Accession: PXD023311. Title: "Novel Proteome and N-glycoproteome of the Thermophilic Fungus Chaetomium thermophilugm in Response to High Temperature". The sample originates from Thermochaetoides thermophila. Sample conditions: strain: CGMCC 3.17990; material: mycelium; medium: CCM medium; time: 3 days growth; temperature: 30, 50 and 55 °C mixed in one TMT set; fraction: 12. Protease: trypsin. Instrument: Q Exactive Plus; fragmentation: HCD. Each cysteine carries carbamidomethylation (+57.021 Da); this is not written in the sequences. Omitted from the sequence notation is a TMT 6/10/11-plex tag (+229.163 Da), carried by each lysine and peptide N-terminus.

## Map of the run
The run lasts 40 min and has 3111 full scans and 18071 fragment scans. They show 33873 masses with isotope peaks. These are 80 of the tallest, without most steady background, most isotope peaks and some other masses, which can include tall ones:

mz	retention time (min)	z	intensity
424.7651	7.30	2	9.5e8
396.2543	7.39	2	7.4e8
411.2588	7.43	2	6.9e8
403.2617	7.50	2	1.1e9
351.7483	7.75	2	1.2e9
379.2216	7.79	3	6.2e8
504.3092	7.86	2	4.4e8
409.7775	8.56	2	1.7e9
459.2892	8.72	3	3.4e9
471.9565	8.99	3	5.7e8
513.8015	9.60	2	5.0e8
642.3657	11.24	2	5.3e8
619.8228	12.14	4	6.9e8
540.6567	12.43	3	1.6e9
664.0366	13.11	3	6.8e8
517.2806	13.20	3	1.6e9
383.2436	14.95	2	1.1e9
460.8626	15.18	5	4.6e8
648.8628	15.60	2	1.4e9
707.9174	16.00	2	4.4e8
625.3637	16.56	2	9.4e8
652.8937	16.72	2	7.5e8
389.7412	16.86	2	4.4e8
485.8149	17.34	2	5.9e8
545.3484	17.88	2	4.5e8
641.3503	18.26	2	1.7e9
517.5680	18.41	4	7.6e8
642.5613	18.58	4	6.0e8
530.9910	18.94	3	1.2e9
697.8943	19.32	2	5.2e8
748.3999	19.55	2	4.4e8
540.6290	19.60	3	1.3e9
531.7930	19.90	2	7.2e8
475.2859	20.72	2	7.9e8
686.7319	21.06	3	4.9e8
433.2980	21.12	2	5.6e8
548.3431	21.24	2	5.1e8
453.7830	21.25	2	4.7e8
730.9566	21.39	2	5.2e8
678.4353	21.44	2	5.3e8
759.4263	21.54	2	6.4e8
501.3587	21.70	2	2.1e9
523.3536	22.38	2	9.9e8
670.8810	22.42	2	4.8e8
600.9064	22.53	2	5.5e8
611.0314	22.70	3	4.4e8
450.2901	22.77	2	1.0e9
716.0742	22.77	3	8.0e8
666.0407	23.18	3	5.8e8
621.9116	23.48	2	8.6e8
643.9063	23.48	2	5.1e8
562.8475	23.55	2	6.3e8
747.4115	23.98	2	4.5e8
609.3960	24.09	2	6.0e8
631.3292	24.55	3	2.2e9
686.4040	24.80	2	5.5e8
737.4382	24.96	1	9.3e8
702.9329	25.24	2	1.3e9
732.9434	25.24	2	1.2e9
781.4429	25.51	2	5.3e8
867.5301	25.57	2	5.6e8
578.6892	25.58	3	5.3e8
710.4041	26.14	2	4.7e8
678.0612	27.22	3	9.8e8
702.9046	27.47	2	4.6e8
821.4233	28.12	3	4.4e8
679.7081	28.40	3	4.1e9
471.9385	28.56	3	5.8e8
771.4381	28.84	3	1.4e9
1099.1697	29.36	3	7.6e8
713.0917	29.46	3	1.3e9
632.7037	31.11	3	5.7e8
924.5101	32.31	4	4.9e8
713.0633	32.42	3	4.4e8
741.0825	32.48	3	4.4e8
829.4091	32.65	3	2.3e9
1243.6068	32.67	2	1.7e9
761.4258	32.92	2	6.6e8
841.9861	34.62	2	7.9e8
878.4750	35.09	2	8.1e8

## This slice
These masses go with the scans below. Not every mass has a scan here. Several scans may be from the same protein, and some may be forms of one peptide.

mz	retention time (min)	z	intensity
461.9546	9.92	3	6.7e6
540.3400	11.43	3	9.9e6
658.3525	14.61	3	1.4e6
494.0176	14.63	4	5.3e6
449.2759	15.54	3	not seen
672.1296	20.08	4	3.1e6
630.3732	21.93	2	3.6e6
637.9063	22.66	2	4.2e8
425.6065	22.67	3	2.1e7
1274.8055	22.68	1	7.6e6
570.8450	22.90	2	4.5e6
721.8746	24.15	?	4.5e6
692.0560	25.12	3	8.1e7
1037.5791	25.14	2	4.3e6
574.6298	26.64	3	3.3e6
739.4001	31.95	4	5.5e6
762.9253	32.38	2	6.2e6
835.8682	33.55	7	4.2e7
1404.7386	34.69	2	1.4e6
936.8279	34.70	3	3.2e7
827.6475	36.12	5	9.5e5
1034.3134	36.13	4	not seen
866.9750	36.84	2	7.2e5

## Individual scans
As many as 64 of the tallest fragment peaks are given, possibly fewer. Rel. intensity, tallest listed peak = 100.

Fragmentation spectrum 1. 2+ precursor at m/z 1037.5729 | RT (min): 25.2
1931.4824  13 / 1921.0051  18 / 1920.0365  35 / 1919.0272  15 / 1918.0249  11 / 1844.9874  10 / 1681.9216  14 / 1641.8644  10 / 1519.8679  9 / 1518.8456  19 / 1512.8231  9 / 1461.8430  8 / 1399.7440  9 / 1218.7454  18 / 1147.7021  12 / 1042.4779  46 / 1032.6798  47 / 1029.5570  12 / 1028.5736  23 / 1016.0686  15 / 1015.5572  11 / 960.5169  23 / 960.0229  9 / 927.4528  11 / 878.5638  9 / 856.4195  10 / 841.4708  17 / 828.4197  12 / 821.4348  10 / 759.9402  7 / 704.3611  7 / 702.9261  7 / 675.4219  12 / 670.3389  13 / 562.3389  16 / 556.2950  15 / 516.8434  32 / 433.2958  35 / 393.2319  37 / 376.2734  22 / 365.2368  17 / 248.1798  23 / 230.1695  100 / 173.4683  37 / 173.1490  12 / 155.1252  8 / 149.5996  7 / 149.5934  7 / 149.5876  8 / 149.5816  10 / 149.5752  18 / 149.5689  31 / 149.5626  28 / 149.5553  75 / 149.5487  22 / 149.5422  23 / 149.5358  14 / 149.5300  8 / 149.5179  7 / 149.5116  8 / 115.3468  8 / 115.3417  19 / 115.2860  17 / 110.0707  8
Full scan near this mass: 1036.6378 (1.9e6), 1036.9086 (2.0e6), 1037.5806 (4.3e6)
Matches:
1) YYGGWADKIEGK - probable
From: aldehyde dehydrogenase (NAD(+)) (CTHT_0006570, G0RYG1, Chaetomium thermophilum)
Fragment matches:
- whole tag, 230.17
- y5, 1032.68
- b7, 1042.48
- b1, 393.23
- y2, 433.30
- p-H2O++, 1028.57
- y1, 376.27
- y7, 1218.75
- a1, 365.24
- y11++, 841.47
- y3, 562.34
- b2, 556.30
- y11, 1681.92
- b4, 670.34
- y6, 1147.70
- a5, 828.42
- y4, 675.42
- b6, 927.45
- b10, 1641.86
- b10++, 821.43
- b5, 856.42
- b9, 1512.82
- b8, 1399.74
- y9, 1461.84
- y10++, 759.94

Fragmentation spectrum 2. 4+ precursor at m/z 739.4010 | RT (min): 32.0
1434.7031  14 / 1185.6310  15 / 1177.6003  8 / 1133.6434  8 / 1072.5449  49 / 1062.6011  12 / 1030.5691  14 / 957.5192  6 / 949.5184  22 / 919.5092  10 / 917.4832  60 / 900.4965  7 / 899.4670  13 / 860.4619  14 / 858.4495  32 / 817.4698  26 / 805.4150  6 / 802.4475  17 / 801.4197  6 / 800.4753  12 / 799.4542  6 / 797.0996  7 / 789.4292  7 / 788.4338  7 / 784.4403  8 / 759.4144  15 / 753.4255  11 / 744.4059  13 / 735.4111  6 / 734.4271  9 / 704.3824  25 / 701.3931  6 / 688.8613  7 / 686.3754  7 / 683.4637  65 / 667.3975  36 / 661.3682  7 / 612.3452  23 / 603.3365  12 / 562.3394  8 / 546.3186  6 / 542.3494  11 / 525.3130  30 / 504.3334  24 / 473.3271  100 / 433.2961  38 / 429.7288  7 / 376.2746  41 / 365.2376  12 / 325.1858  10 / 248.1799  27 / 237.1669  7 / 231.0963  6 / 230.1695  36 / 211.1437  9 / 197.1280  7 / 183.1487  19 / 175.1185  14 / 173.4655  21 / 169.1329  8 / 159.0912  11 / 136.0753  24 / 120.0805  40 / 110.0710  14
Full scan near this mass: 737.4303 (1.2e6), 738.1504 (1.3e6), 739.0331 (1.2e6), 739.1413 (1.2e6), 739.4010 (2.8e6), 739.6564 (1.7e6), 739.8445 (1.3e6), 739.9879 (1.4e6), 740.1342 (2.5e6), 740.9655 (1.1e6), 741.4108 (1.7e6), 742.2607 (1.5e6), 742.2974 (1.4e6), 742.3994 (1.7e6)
Matches:
1) EMLTLTSGDEQPVQGLEDVPLPK - probable
From: Phosphotransferase (CTHT_0041180, G0SA67, Chaetomium thermophilum)
Fragment matches:
- y2, 473.33
- y4, 683.46
- y1, 376.27
- whole tag, 230.17
- b5, 817.47
- b4, 704.38
- b11, 1434.70
- b3, 603.34
- internal QPV, 325.19
- b9, 1177.60
- y2++, 237.17
- b4-H2O, 686.38
- b6-H2O, 900.50
- b5-H2O, 799.45

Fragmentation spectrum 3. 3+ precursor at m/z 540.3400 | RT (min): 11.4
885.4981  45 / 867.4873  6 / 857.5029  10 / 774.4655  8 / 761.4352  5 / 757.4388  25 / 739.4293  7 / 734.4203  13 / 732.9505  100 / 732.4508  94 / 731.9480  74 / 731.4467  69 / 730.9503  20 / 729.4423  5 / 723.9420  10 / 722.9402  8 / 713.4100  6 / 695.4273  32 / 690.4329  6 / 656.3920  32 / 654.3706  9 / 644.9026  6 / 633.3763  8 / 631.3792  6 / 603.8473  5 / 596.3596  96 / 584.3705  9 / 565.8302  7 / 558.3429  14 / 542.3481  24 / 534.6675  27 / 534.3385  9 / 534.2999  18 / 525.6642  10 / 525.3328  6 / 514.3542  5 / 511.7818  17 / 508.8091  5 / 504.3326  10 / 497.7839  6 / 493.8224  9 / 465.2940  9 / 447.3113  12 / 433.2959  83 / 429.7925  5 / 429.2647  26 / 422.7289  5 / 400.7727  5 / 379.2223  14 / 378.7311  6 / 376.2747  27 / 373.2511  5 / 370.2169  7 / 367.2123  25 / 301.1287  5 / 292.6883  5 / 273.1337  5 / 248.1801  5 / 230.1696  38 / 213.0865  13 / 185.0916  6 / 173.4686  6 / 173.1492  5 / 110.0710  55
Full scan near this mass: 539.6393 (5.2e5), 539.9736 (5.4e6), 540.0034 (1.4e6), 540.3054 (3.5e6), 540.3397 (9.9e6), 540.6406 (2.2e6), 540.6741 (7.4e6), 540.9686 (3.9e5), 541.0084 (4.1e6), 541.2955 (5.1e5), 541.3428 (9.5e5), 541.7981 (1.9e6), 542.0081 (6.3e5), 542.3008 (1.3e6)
Matches:
1) KAAAESNLK - favoured
From: aldehyde dehydrogenase (NAD(+)) (CTHT_0006570, G0RYG1, Chaetomium thermophilum), if the peptide is right
Fragment matches:
- whole tag, 230.17
- y1, 376.27
- p-NH3+++, 534.67
- p-H2O+++, 534.34
- b5++, 465.29
- b7++, 565.83
- y4, 690.43
- b6++, 508.81
- b4++, 400.77

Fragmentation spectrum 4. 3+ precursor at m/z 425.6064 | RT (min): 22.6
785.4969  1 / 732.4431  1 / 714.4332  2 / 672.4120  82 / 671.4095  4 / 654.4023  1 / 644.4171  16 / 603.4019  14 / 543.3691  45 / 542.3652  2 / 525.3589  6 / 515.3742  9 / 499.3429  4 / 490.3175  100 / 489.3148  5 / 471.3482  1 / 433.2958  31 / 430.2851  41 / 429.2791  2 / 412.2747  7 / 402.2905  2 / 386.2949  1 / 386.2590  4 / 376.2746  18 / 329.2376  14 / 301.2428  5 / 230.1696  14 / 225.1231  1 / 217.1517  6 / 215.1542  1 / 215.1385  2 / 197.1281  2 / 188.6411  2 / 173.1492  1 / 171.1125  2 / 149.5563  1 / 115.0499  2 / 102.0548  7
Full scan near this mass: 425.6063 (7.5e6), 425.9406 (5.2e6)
Matches:
1) VTLELGGK - secure
From: aldehyde dehydrogenase (NAD(+)) (CTHT_0006570, G0RYG1, Chaetomium thermophilum)
Fragment matches:
- y3, 490.32
- b4, 672.41
- b3, 543.37
- b2, 430.29
- y2, 433.30
- y1, 376.27
- a4, 644.42
- whole tag, 230.17
- b1, 329.24
- y4, 603.40
- a3, 515.37
- Imm-E, 102.05
- b2-H2O, 412.27
- b3-H2O, 525.36
- y2++, 217.15
- a1, 301.24
- internal TL-H2O, 197.13
- a2, 402.29
- internal GG, 115.05
- y5-H2O, 714.43
- internal TL, 215.14
- internal LG, 171.11
- y1++, 188.64
- b4-H2O, 654.40
- b5, 785.50
- y5, 732.44

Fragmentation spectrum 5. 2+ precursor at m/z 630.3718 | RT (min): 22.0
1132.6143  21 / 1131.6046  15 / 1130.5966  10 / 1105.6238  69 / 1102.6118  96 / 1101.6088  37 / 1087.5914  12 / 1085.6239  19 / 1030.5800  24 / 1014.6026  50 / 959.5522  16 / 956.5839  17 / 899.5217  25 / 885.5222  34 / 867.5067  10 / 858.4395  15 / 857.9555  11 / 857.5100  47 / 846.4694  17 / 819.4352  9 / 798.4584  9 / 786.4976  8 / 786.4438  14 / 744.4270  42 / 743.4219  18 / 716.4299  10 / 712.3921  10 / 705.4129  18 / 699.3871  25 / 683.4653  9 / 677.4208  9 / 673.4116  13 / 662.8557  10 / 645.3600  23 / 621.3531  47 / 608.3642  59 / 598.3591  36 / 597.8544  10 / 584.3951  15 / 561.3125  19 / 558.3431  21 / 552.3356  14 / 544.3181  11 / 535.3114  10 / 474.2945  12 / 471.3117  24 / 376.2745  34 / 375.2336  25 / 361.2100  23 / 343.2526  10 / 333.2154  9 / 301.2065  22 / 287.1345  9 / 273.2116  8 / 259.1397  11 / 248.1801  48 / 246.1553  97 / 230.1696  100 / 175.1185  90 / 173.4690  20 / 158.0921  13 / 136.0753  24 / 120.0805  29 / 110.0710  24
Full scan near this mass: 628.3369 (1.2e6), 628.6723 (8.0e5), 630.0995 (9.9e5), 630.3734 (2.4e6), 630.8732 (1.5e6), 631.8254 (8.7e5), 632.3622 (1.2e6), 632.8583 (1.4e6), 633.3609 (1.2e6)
Matches:
1) MINGVLVER - secure
From: Prefoldin subunit 2 (CTHT_0053930, G0SBK7, Chaetomium thermophilum)
Fragment matches:
- whole tag, 230.17
- y1, 175.12
- b6, 857.51
- b5, 744.43
- y5-NH3, 598.36
- y8, 899.52
- b4, 645.36
- b1, 361.21
- b8, 1085.62
- b7, 956.58
- y7, 786.44
- y1-NH3, 158.09
- b2, 474.29
- a5, 716.43
- a1, 333.22
- y2-NH3, 287.13

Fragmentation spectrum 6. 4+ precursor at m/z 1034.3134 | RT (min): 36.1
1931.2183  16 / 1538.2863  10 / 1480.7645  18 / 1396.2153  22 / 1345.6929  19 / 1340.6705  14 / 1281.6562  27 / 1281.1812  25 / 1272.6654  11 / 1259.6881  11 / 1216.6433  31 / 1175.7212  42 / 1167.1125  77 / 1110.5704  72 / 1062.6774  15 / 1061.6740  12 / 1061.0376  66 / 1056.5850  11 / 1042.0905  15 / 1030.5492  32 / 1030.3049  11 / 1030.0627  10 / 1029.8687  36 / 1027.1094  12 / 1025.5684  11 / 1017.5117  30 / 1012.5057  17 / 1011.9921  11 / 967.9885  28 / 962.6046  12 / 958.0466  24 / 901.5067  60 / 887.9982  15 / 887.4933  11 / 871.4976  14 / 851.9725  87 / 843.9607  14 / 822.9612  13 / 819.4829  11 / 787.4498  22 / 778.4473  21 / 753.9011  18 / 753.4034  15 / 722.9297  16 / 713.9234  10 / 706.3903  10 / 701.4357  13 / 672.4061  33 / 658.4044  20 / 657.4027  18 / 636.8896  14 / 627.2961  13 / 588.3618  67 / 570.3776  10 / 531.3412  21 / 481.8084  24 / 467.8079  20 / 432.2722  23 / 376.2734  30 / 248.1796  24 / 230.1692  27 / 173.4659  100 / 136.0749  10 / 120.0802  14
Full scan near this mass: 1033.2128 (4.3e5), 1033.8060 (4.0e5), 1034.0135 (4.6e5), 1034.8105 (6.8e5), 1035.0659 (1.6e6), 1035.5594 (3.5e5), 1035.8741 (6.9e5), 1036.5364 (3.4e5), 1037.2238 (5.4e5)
Matches: no confident match

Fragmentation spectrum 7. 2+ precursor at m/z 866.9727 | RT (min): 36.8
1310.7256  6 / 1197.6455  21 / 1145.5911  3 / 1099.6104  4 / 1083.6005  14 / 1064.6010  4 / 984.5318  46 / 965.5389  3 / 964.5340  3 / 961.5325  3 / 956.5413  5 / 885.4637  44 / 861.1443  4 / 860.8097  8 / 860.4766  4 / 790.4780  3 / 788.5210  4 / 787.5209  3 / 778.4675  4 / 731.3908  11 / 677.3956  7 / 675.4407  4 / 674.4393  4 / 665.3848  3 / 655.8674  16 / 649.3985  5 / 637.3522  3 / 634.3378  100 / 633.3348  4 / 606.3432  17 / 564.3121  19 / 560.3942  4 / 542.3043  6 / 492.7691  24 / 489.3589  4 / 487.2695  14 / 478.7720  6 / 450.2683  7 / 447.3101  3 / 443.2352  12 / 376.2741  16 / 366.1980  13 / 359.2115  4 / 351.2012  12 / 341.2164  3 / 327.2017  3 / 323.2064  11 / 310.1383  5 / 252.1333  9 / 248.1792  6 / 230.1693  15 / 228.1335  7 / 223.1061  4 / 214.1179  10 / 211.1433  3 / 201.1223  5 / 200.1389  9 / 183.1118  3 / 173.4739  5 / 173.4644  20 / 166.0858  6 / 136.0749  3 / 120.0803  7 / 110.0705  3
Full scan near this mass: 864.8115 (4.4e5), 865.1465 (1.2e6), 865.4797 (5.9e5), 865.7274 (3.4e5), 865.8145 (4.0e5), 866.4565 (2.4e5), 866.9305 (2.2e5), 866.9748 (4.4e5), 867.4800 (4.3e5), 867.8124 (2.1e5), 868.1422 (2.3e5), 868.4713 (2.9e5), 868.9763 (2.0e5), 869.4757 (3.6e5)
Matches:
1) EAGFPPGVVNIISGF - secure
From: aldehyde dehydrogenase (NAD(+)) (CTHT_0006570, G0RYG1, Chaetomium thermophilum)
Fragment matches:
- b4, 634.34
- b8, 984.53
- b7, 885.46
- b10, 1197.65
- internal PPGVVN, 564.31
- a4, 606.34
- whole tag, 230.17
- b9, 1083.60
- b3, 487.27
- internal PPGV, 351.20
- b5, 731.39
- internal VN, 214.12
- internal NI-CO, 200.14
- internal PPG, 252.13
- internal NI, 228.13
- Imm-F, 120.08
- internal PPGVV, 450.27
- b11, 1310.73
- y1, 166.09
- a8, 956.54
- internal IS, 201.12
- y3, 310.14
- y11, 1099.61
- y2, 223.11
- b1, 359.21
- internal VNI, 327.20
- internal IS-H2O, 183.11
- internal NII, 341.22

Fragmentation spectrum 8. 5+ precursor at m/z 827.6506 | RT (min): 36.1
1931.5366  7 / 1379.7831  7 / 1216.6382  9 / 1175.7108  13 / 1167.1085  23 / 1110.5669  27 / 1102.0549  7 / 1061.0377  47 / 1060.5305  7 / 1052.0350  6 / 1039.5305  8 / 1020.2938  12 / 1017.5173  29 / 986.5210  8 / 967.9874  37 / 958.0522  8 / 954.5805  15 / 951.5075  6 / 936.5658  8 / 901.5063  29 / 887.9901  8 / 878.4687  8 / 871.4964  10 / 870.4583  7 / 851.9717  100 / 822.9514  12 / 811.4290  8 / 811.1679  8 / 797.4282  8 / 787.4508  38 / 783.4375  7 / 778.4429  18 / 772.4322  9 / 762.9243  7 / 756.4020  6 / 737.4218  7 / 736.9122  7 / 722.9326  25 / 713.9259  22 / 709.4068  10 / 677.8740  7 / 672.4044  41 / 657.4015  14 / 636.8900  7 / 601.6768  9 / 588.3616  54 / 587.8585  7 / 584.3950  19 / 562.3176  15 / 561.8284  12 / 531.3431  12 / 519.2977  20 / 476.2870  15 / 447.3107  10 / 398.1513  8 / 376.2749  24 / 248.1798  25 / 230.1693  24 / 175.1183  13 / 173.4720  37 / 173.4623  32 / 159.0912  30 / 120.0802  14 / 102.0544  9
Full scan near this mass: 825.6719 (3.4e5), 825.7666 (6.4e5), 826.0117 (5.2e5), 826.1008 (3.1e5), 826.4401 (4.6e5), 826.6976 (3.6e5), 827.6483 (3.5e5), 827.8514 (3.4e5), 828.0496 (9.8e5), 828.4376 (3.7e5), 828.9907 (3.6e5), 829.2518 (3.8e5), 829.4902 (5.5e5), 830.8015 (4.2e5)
Matches:
1) KFEVVNPATEEVIVSVCEATEKDVDVAVAAAR with an M+1 precursor - secure
From: aldehyde dehydrogenase (NAD(+)) (CTHT_0006570, G0RYG1, Chaetomium thermophilum)
Fragment matches:
- b11++, 851.97
- b6++, 588.36
- y18++ M+1, 1061.04
- b8++, 672.40
- b10++, 787.45
- b12++, 901.51
- b9++, 722.93
- whole tag, 230.17
- b9-H2O++, 713.93
- b10-H2O++, 778.44
- Imm-F, 120.08
- y7, 657.40
- b6, 1175.71
- y1, 175.12
- y14++, 822.95
- b5++, 531.34
- y9, 871.50
- Imm-E, 102.05
- y8, 772.43
- y15-H2O++, 878.47
- y10, 986.52
- b13++, 958.05
- b7++, 636.89
- y18++, 1060.53
- y12++, 736.91
- y18-NH3++, 1052.04

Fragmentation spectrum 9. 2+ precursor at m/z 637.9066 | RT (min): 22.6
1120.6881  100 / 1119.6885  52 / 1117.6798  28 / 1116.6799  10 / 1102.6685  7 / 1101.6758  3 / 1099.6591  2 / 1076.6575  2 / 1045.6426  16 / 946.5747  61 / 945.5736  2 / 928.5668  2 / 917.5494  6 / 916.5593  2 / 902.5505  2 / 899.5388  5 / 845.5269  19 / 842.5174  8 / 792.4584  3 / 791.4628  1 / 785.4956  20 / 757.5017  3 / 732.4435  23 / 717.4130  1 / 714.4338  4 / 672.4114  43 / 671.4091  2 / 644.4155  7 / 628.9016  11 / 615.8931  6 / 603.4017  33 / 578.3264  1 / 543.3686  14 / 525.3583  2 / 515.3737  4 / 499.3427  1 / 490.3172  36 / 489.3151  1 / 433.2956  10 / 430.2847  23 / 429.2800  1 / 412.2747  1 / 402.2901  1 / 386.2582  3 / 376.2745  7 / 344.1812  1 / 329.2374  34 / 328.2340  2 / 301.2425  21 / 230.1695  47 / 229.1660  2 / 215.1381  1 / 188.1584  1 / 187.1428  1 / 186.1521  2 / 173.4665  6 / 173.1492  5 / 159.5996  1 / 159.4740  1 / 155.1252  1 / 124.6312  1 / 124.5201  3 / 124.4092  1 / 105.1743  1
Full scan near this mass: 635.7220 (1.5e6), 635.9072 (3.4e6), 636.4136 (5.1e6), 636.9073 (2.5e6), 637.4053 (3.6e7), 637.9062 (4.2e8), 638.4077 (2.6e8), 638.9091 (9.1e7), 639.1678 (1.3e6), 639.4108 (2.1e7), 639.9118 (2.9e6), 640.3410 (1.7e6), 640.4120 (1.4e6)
The same neutral mass as scan 4, in a different charge state and at about the same time. Recurring here: scan 4's b3, b4, b5, y1, y2, y3, y4 and y5.
Matches:
1) VTLELGGK - secure
From: aldehyde dehydrogenase (NAD(+)) (CTHT_0006570, G0RYG1, Chaetomium thermophilum)
Fragment matches:
- y7, 946.57
- whole tag, 230.17
- b4, 672.41
- y3, 490.32
- b1, 329.24
- y4, 603.40
- y5, 732.44
- b2, 430.28
- a1, 301.24
- b5, 785.50
- y6, 845.53
- b3, 543.37
- p-H2O++, 628.90
- y2, 433.30
- b6, 842.52
- a4, 644.42
- y1, 376.27
- b7, 899.54
- a3, 515.37
- y5-H2O, 714.43
- a5, 757.50
- b3-H2O, 525.36
- y7-H2O, 928.57
- internal TLE, 344.18
- a2, 402.29
- b2-H2O, 412.27
- internal TL, 215.14
- internal TL-CO, 187.14

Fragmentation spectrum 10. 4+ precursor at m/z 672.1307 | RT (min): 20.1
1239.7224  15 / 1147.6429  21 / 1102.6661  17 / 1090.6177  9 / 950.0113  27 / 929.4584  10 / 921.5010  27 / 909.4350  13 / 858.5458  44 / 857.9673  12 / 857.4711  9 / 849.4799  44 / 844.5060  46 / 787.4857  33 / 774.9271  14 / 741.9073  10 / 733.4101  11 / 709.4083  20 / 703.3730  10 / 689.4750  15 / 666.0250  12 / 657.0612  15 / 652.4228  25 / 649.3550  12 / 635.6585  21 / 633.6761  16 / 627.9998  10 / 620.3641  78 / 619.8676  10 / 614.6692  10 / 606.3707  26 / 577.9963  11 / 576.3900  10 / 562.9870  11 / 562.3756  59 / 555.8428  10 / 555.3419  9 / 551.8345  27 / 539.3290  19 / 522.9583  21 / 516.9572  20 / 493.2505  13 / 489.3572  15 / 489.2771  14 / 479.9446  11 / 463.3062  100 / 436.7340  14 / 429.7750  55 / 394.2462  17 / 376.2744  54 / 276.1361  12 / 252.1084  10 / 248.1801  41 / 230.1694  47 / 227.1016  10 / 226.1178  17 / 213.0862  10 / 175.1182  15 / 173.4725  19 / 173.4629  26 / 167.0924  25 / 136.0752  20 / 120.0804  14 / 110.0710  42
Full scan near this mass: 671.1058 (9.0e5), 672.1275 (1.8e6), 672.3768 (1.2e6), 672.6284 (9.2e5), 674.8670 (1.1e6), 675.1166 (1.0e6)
Matches:
1) KVGDPFHPETFQGPQVSK - secure
From: aldehyde dehydrogenase (NAD(+)) (CTHT_0006570, G0RYG1, Chaetomium thermophilum)
Fragment matches:
- y2, 463.31
- b7++, 620.36
- y3, 562.38
- b4++, 429.78
- y1, 376.27
- whole tag, 230.17
- y6, 844.51
- b4, 858.55
- Imm-H, 110.07
- y5, 787.49
- b12++, 921.50
- b13++, 950.01
- b6++, 551.83
- b10+++, 522.96
- internal PQ, 226.12
- y5++, 394.25
- b6, 1102.67
- b13+++, 633.68
- b7, 1239.72
- Imm-F, 120.08
- b10-H2O++, 774.93
- b9+++, 489.28
- b14+++, 666.03
- b11++ M+1, 857.97
- internal FQ, 276.14
- b9++, 733.41
- b12+++, 614.67
- internal PE, 227.10
- internal DP, 213.09
- b11++, 857.47

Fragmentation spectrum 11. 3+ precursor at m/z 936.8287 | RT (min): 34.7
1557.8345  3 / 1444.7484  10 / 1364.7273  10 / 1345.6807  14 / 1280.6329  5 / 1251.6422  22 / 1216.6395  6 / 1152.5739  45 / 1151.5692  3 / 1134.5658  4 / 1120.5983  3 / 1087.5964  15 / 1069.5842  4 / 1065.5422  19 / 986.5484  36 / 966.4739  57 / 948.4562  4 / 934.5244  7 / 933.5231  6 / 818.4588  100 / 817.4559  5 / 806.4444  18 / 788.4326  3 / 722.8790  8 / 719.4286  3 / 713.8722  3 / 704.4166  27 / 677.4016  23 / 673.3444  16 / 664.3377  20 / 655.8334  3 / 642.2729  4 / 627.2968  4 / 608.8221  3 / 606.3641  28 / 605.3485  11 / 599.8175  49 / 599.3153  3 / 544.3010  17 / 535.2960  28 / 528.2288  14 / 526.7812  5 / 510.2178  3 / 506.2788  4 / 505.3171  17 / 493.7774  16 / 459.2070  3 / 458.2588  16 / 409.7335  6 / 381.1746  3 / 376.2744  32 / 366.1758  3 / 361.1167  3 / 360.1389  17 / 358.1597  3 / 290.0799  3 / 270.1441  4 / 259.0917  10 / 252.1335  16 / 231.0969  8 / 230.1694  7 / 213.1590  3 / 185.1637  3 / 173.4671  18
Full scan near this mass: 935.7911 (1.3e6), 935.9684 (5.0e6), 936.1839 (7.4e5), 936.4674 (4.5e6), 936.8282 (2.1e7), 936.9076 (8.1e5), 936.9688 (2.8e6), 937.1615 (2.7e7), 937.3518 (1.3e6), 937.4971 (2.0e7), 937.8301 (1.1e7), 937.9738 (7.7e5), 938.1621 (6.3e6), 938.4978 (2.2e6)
Matches:
1) FEVVNPATEEVIVSVCEATEK - secure
From: aldehyde dehydrogenase (NAD(+)) (CTHT_0006570, G0RYG1, Chaetomium thermophilum)
Fragment matches:
- b5, 818.46
- y6, 966.47
- y8, 1152.57
- b7, 986.55
- y1, 376.27
- y3, 606.36
- b4, 704.42
- y4, 677.40
- y9, 1251.64
- y7, 1065.54
- y5, 806.44
- y2, 505.32
- internal TEE, 360.14
- internal PAT-H2O, 252.13
- b8, 1087.60
- b10, 1345.68
- internal PATEE, 528.23
- b3, 605.35
- internal EE, 259.09
- y10, 1364.73
- b11, 1444.75
- internal TE, 231.10
- whole tag, 230.17
- b9, 1216.64
- y8-H2O, 1134.57
- b8-H2O, 1069.58
- internal PATEEV, 627.30
- y6-H2O, 948.46
- b2, 506.28
- internal PAT, 270.14
- internal CE, 290.08
- internal VI-CO, 185.16
- b12, 1557.83
- y5-H2O, 788.43
- internal EEV, 358.16
- internal VI, 213.16
- internal TEEV, 459.21
- internal CEA, 361.12

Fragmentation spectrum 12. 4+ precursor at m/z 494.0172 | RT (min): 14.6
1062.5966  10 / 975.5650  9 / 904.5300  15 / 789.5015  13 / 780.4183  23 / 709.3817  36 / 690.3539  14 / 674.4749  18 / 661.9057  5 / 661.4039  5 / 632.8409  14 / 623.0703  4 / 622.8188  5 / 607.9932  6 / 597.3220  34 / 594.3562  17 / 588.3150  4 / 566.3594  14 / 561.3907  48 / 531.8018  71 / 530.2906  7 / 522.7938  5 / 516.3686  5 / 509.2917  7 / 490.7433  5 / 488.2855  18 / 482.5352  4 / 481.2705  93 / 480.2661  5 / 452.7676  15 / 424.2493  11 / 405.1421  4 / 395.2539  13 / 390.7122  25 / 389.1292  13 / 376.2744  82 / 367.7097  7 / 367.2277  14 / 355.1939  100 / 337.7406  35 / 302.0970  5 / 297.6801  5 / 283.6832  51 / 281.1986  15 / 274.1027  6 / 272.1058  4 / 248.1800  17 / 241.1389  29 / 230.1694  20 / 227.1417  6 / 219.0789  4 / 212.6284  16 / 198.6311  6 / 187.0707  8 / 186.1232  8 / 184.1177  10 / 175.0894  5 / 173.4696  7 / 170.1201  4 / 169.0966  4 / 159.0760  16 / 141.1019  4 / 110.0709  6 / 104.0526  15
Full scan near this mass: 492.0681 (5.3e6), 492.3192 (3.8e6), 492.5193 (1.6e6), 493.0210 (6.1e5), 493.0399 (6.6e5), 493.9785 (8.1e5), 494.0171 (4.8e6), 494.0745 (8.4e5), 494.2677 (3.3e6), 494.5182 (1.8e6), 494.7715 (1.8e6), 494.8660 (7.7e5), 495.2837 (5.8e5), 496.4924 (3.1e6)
Matches:
1) HGGLDAYFEHLQK - probable
From: Tetratricopeptide repeat domain-containing protein (CTHT_0031070, G0S484, Chaetomium thermophilum)
Fragment matches:
- b5++, 355.19
- b3, 481.27
- y1, 376.27
- b5, 709.38
- y7++, 597.32
- b3++, 241.14
- b6++, 390.71
- b6, 780.42
- whole tag, 230.17
- b4, 594.36
- internal DA-CO, 159.08
- b2++, 212.63
- y8++, 632.84
- b1, 367.23
- a4, 566.36
- y9++, 690.35
- b2, 424.25
- b1++, 184.12
- internal DA, 187.07
- Imm-H, 110.07
- b4++, 297.68

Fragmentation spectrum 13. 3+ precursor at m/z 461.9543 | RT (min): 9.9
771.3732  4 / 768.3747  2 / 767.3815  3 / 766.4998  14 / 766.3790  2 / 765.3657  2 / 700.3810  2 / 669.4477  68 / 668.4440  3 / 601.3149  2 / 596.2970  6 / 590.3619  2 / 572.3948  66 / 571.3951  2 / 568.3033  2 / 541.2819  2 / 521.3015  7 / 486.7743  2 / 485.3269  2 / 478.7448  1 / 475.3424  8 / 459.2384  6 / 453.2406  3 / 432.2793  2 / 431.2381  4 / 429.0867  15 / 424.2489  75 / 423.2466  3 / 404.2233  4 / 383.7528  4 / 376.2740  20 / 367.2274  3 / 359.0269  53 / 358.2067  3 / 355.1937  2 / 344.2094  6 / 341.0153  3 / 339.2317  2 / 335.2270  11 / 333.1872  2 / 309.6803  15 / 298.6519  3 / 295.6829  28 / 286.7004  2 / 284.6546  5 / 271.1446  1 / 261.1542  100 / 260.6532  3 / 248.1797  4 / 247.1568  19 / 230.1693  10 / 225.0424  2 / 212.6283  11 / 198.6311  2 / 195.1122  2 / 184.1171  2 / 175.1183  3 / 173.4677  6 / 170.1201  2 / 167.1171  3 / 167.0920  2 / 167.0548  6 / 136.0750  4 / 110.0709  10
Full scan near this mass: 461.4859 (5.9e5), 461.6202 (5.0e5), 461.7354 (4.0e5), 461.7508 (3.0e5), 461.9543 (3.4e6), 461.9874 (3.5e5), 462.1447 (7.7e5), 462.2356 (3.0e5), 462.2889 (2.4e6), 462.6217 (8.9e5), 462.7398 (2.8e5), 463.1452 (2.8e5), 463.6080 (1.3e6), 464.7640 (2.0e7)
Matches:
1) HGPPPPPVK - secure
From: SH3 domain-containing protein (CTHT_0034660, G0S6E8, Chaetomium thermophilum)
Fragment matches:
- b3++, 261.15
- b2, 424.25
- y4, 669.45
- y3, 572.39
- y1, 376.27
- b4++, 309.68
- y5, 766.50
- b2++, 212.63
- y4++, 335.23
- Imm-H, 110.07
- whole tag, 230.17
- y2, 475.34
- b3, 521.30
- y5++, 383.75
- b5++, 358.21
- internal PP-CO, 167.12
- b1, 367.23
- y3++, 286.70
- internal PP, 195.11
- b1++, 184.12
- y6++, 432.28
- a1, 339.23

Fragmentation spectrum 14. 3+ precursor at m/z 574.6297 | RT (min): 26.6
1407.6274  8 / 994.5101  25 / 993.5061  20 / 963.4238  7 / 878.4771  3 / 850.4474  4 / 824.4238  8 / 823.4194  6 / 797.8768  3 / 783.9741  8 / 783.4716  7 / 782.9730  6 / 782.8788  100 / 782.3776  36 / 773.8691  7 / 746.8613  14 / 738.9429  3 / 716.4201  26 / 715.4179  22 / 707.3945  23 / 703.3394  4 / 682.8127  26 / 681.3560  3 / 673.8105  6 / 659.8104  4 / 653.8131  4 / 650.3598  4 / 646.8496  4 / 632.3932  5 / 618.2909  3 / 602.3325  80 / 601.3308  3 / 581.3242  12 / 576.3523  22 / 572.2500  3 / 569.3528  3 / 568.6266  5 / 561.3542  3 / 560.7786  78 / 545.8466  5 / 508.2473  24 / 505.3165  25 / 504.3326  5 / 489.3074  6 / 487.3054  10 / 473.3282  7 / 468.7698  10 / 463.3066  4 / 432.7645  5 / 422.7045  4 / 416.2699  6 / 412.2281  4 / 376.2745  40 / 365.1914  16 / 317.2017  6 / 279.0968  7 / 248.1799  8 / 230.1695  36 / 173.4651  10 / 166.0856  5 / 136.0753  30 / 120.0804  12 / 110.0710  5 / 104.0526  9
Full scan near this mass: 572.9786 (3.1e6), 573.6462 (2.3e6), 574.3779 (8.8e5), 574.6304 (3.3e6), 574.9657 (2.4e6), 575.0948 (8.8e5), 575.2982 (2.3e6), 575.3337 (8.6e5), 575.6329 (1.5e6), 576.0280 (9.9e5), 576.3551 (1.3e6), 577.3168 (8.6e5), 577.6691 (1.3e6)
Matches:
1) SVADIYDMAEK, carrying a sodium ion in place of a proton (+21.982 Da) at an undetermined site - probable
From: Methyltransferase-like protein (CTHT_0058360, G0SCT5, Chaetomium thermophilum)
Fragment matches:
- b4, 602.33
- y7++, 560.78
- y1, 376.27
- whole tag, 230.17
- Imm-Y, 136.08
- y2, 505.32
- y4, 707.39
- b5, 715.42
- y3, 576.35
- b3, 487.31
- Imm-M, 104.05
- b2, 416.27
- b1, 317.20
- p-H2O+++, 568.63
- y9++, 653.81
- y10++, 703.34
- y5++, 422.70
- b6, 878.48
- y8++, 618.29

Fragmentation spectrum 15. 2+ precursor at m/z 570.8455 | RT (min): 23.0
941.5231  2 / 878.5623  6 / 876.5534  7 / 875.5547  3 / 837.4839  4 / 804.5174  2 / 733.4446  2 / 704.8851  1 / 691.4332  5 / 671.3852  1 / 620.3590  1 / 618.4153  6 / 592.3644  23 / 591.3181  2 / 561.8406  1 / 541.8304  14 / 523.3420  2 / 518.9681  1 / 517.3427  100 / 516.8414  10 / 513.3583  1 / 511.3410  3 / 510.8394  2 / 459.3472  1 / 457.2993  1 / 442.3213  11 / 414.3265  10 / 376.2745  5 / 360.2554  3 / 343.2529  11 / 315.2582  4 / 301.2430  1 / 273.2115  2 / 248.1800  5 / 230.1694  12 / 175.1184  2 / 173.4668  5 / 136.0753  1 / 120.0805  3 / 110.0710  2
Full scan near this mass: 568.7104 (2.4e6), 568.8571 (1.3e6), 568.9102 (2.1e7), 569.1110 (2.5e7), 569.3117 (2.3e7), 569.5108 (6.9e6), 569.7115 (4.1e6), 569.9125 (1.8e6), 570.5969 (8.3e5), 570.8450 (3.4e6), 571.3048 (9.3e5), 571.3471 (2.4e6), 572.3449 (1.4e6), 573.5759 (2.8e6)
Matches: unknown

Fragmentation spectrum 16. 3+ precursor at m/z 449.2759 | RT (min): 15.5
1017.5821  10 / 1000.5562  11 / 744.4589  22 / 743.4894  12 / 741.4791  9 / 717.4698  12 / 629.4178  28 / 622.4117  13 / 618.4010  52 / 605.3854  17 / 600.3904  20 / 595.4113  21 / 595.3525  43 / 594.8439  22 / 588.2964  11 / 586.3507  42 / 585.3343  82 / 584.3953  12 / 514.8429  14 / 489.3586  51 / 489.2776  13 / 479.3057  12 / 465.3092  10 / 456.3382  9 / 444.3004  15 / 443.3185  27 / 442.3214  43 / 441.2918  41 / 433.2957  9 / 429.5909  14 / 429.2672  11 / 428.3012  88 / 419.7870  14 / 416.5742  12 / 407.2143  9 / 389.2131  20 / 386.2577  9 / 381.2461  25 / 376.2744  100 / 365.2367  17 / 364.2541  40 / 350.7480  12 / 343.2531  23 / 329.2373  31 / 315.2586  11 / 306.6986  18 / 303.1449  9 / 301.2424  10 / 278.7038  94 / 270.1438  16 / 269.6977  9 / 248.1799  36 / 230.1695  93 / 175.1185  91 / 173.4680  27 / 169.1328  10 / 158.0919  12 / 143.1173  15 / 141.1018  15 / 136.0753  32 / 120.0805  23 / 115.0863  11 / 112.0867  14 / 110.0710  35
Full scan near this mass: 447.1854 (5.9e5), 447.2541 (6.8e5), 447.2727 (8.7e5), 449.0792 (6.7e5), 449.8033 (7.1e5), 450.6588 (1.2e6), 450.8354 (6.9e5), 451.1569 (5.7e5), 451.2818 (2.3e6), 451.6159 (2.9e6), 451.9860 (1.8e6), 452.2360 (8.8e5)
Matches:
1) VLYRPVVDR - secure
From: mRNA-capping enzyme subunit beta (CTHT_0018180, G0S2R4, Chaetomium thermophilum)
Fragment matches:
- whole tag, 230.17
- y1, 175.12
- y5, 585.33
- b2, 442.32
- b8++, 586.35
- Imm-Y, 136.08
- b1, 329.24
- b4++, 381.25
- b4-NH3, 744.46
- y3, 389.21
- b3, 605.39
- Imm-R-NH3, 112.09
- y1-NH3, 158.09
- b6++, 479.31
- y8-NH3, 1000.56
- y8, 1017.58
- a1, 301.24

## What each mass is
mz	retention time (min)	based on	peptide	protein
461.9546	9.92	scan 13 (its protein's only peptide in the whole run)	HGPPPPPVK	SH3 domain-containing protein (G0S6E8) (rests on one peptide)
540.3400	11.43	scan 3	KAAAESNLK (uncertain)	aldehyde dehydrogenase (NAD(+)) (G0RYG1), if the peptide is right
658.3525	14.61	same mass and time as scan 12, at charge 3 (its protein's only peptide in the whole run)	HGGLDAYFEHLQK	Tetratricopeptide repeat domain-containing protein (G0S484) (rests on one peptide)
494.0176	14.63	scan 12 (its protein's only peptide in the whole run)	HGGLDAYFEHLQK	Tetratricopeptide repeat domain-containing protein (G0S484) (rests on one peptide)
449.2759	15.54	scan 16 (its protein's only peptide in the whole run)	VLYRPVVDR	mRNA-capping enzyme subunit beta (G0S2R4) (rests on one peptide)
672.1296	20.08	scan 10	KVGDPFHPETFQGPQVSK	aldehyde dehydrogenase (NAD(+)) (G0RYG1)
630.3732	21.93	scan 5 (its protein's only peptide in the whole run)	MINGVLVER	Prefoldin subunit 2 (G0SBK7) (rests on one peptide)
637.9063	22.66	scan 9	VTLELGGK	aldehyde dehydrogenase (NAD(+)) (G0RYG1)
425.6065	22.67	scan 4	VTLELGGK	aldehyde dehydrogenase (NAD(+)) (G0RYG1)
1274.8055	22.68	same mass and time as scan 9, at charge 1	VTLELGGK	aldehyde dehydrogenase (NAD(+)) (G0RYG1)
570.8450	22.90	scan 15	unknown	-
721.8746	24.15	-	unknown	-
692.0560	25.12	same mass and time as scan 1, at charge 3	YYGGWADKIEGK	aldehyde dehydrogenase (NAD(+)) (G0RYG1)
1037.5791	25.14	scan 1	YYGGWADKIEGK	aldehyde dehydrogenase (NAD(+)) (G0RYG1)
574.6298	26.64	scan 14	SVADIYDMAEK with a sodium ion in place of a proton (+21.982 Da); the site is not settled	Methyltransferase-like protein (G0SCT5)
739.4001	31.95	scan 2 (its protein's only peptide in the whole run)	EMLTLTSGDEQPVQGLEDVPLPK	Phosphotransferase (G0SA67) (rests on one peptide)
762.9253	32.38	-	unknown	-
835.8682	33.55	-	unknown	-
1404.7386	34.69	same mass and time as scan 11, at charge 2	FEVVNPATEEVIVSVCEATEK	aldehyde dehydrogenase (NAD(+)) (G0RYG1)
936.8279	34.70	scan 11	FEVVNPATEEVIVSVCEATEK	aldehyde dehydrogenase (NAD(+)) (G0RYG1)
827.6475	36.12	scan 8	KFEVVNPATEEVIVSVCEATEKDVDVAVAAAR with an M+1 precursor	aldehyde dehydrogenase (NAD(+)) (G0RYG1)
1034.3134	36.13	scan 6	unknown	-
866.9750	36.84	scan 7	EAGFPPGVVNIISGF	aldehyde dehydrogenase (NAD(+)) (G0RYG1)

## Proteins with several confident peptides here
- Scans 1, 4, 7, 8, 9, 10 and 11: 6 peptides of aldehyde dehydrogenase (NAD(+)) (CTHT_0006570, G0RYG1, Chaetomium thermophilum). These scans cover residues 129-160, 221-232, 300-314, 355-362 and 420-437 of its 590 residues. Scan 3 may belong here too.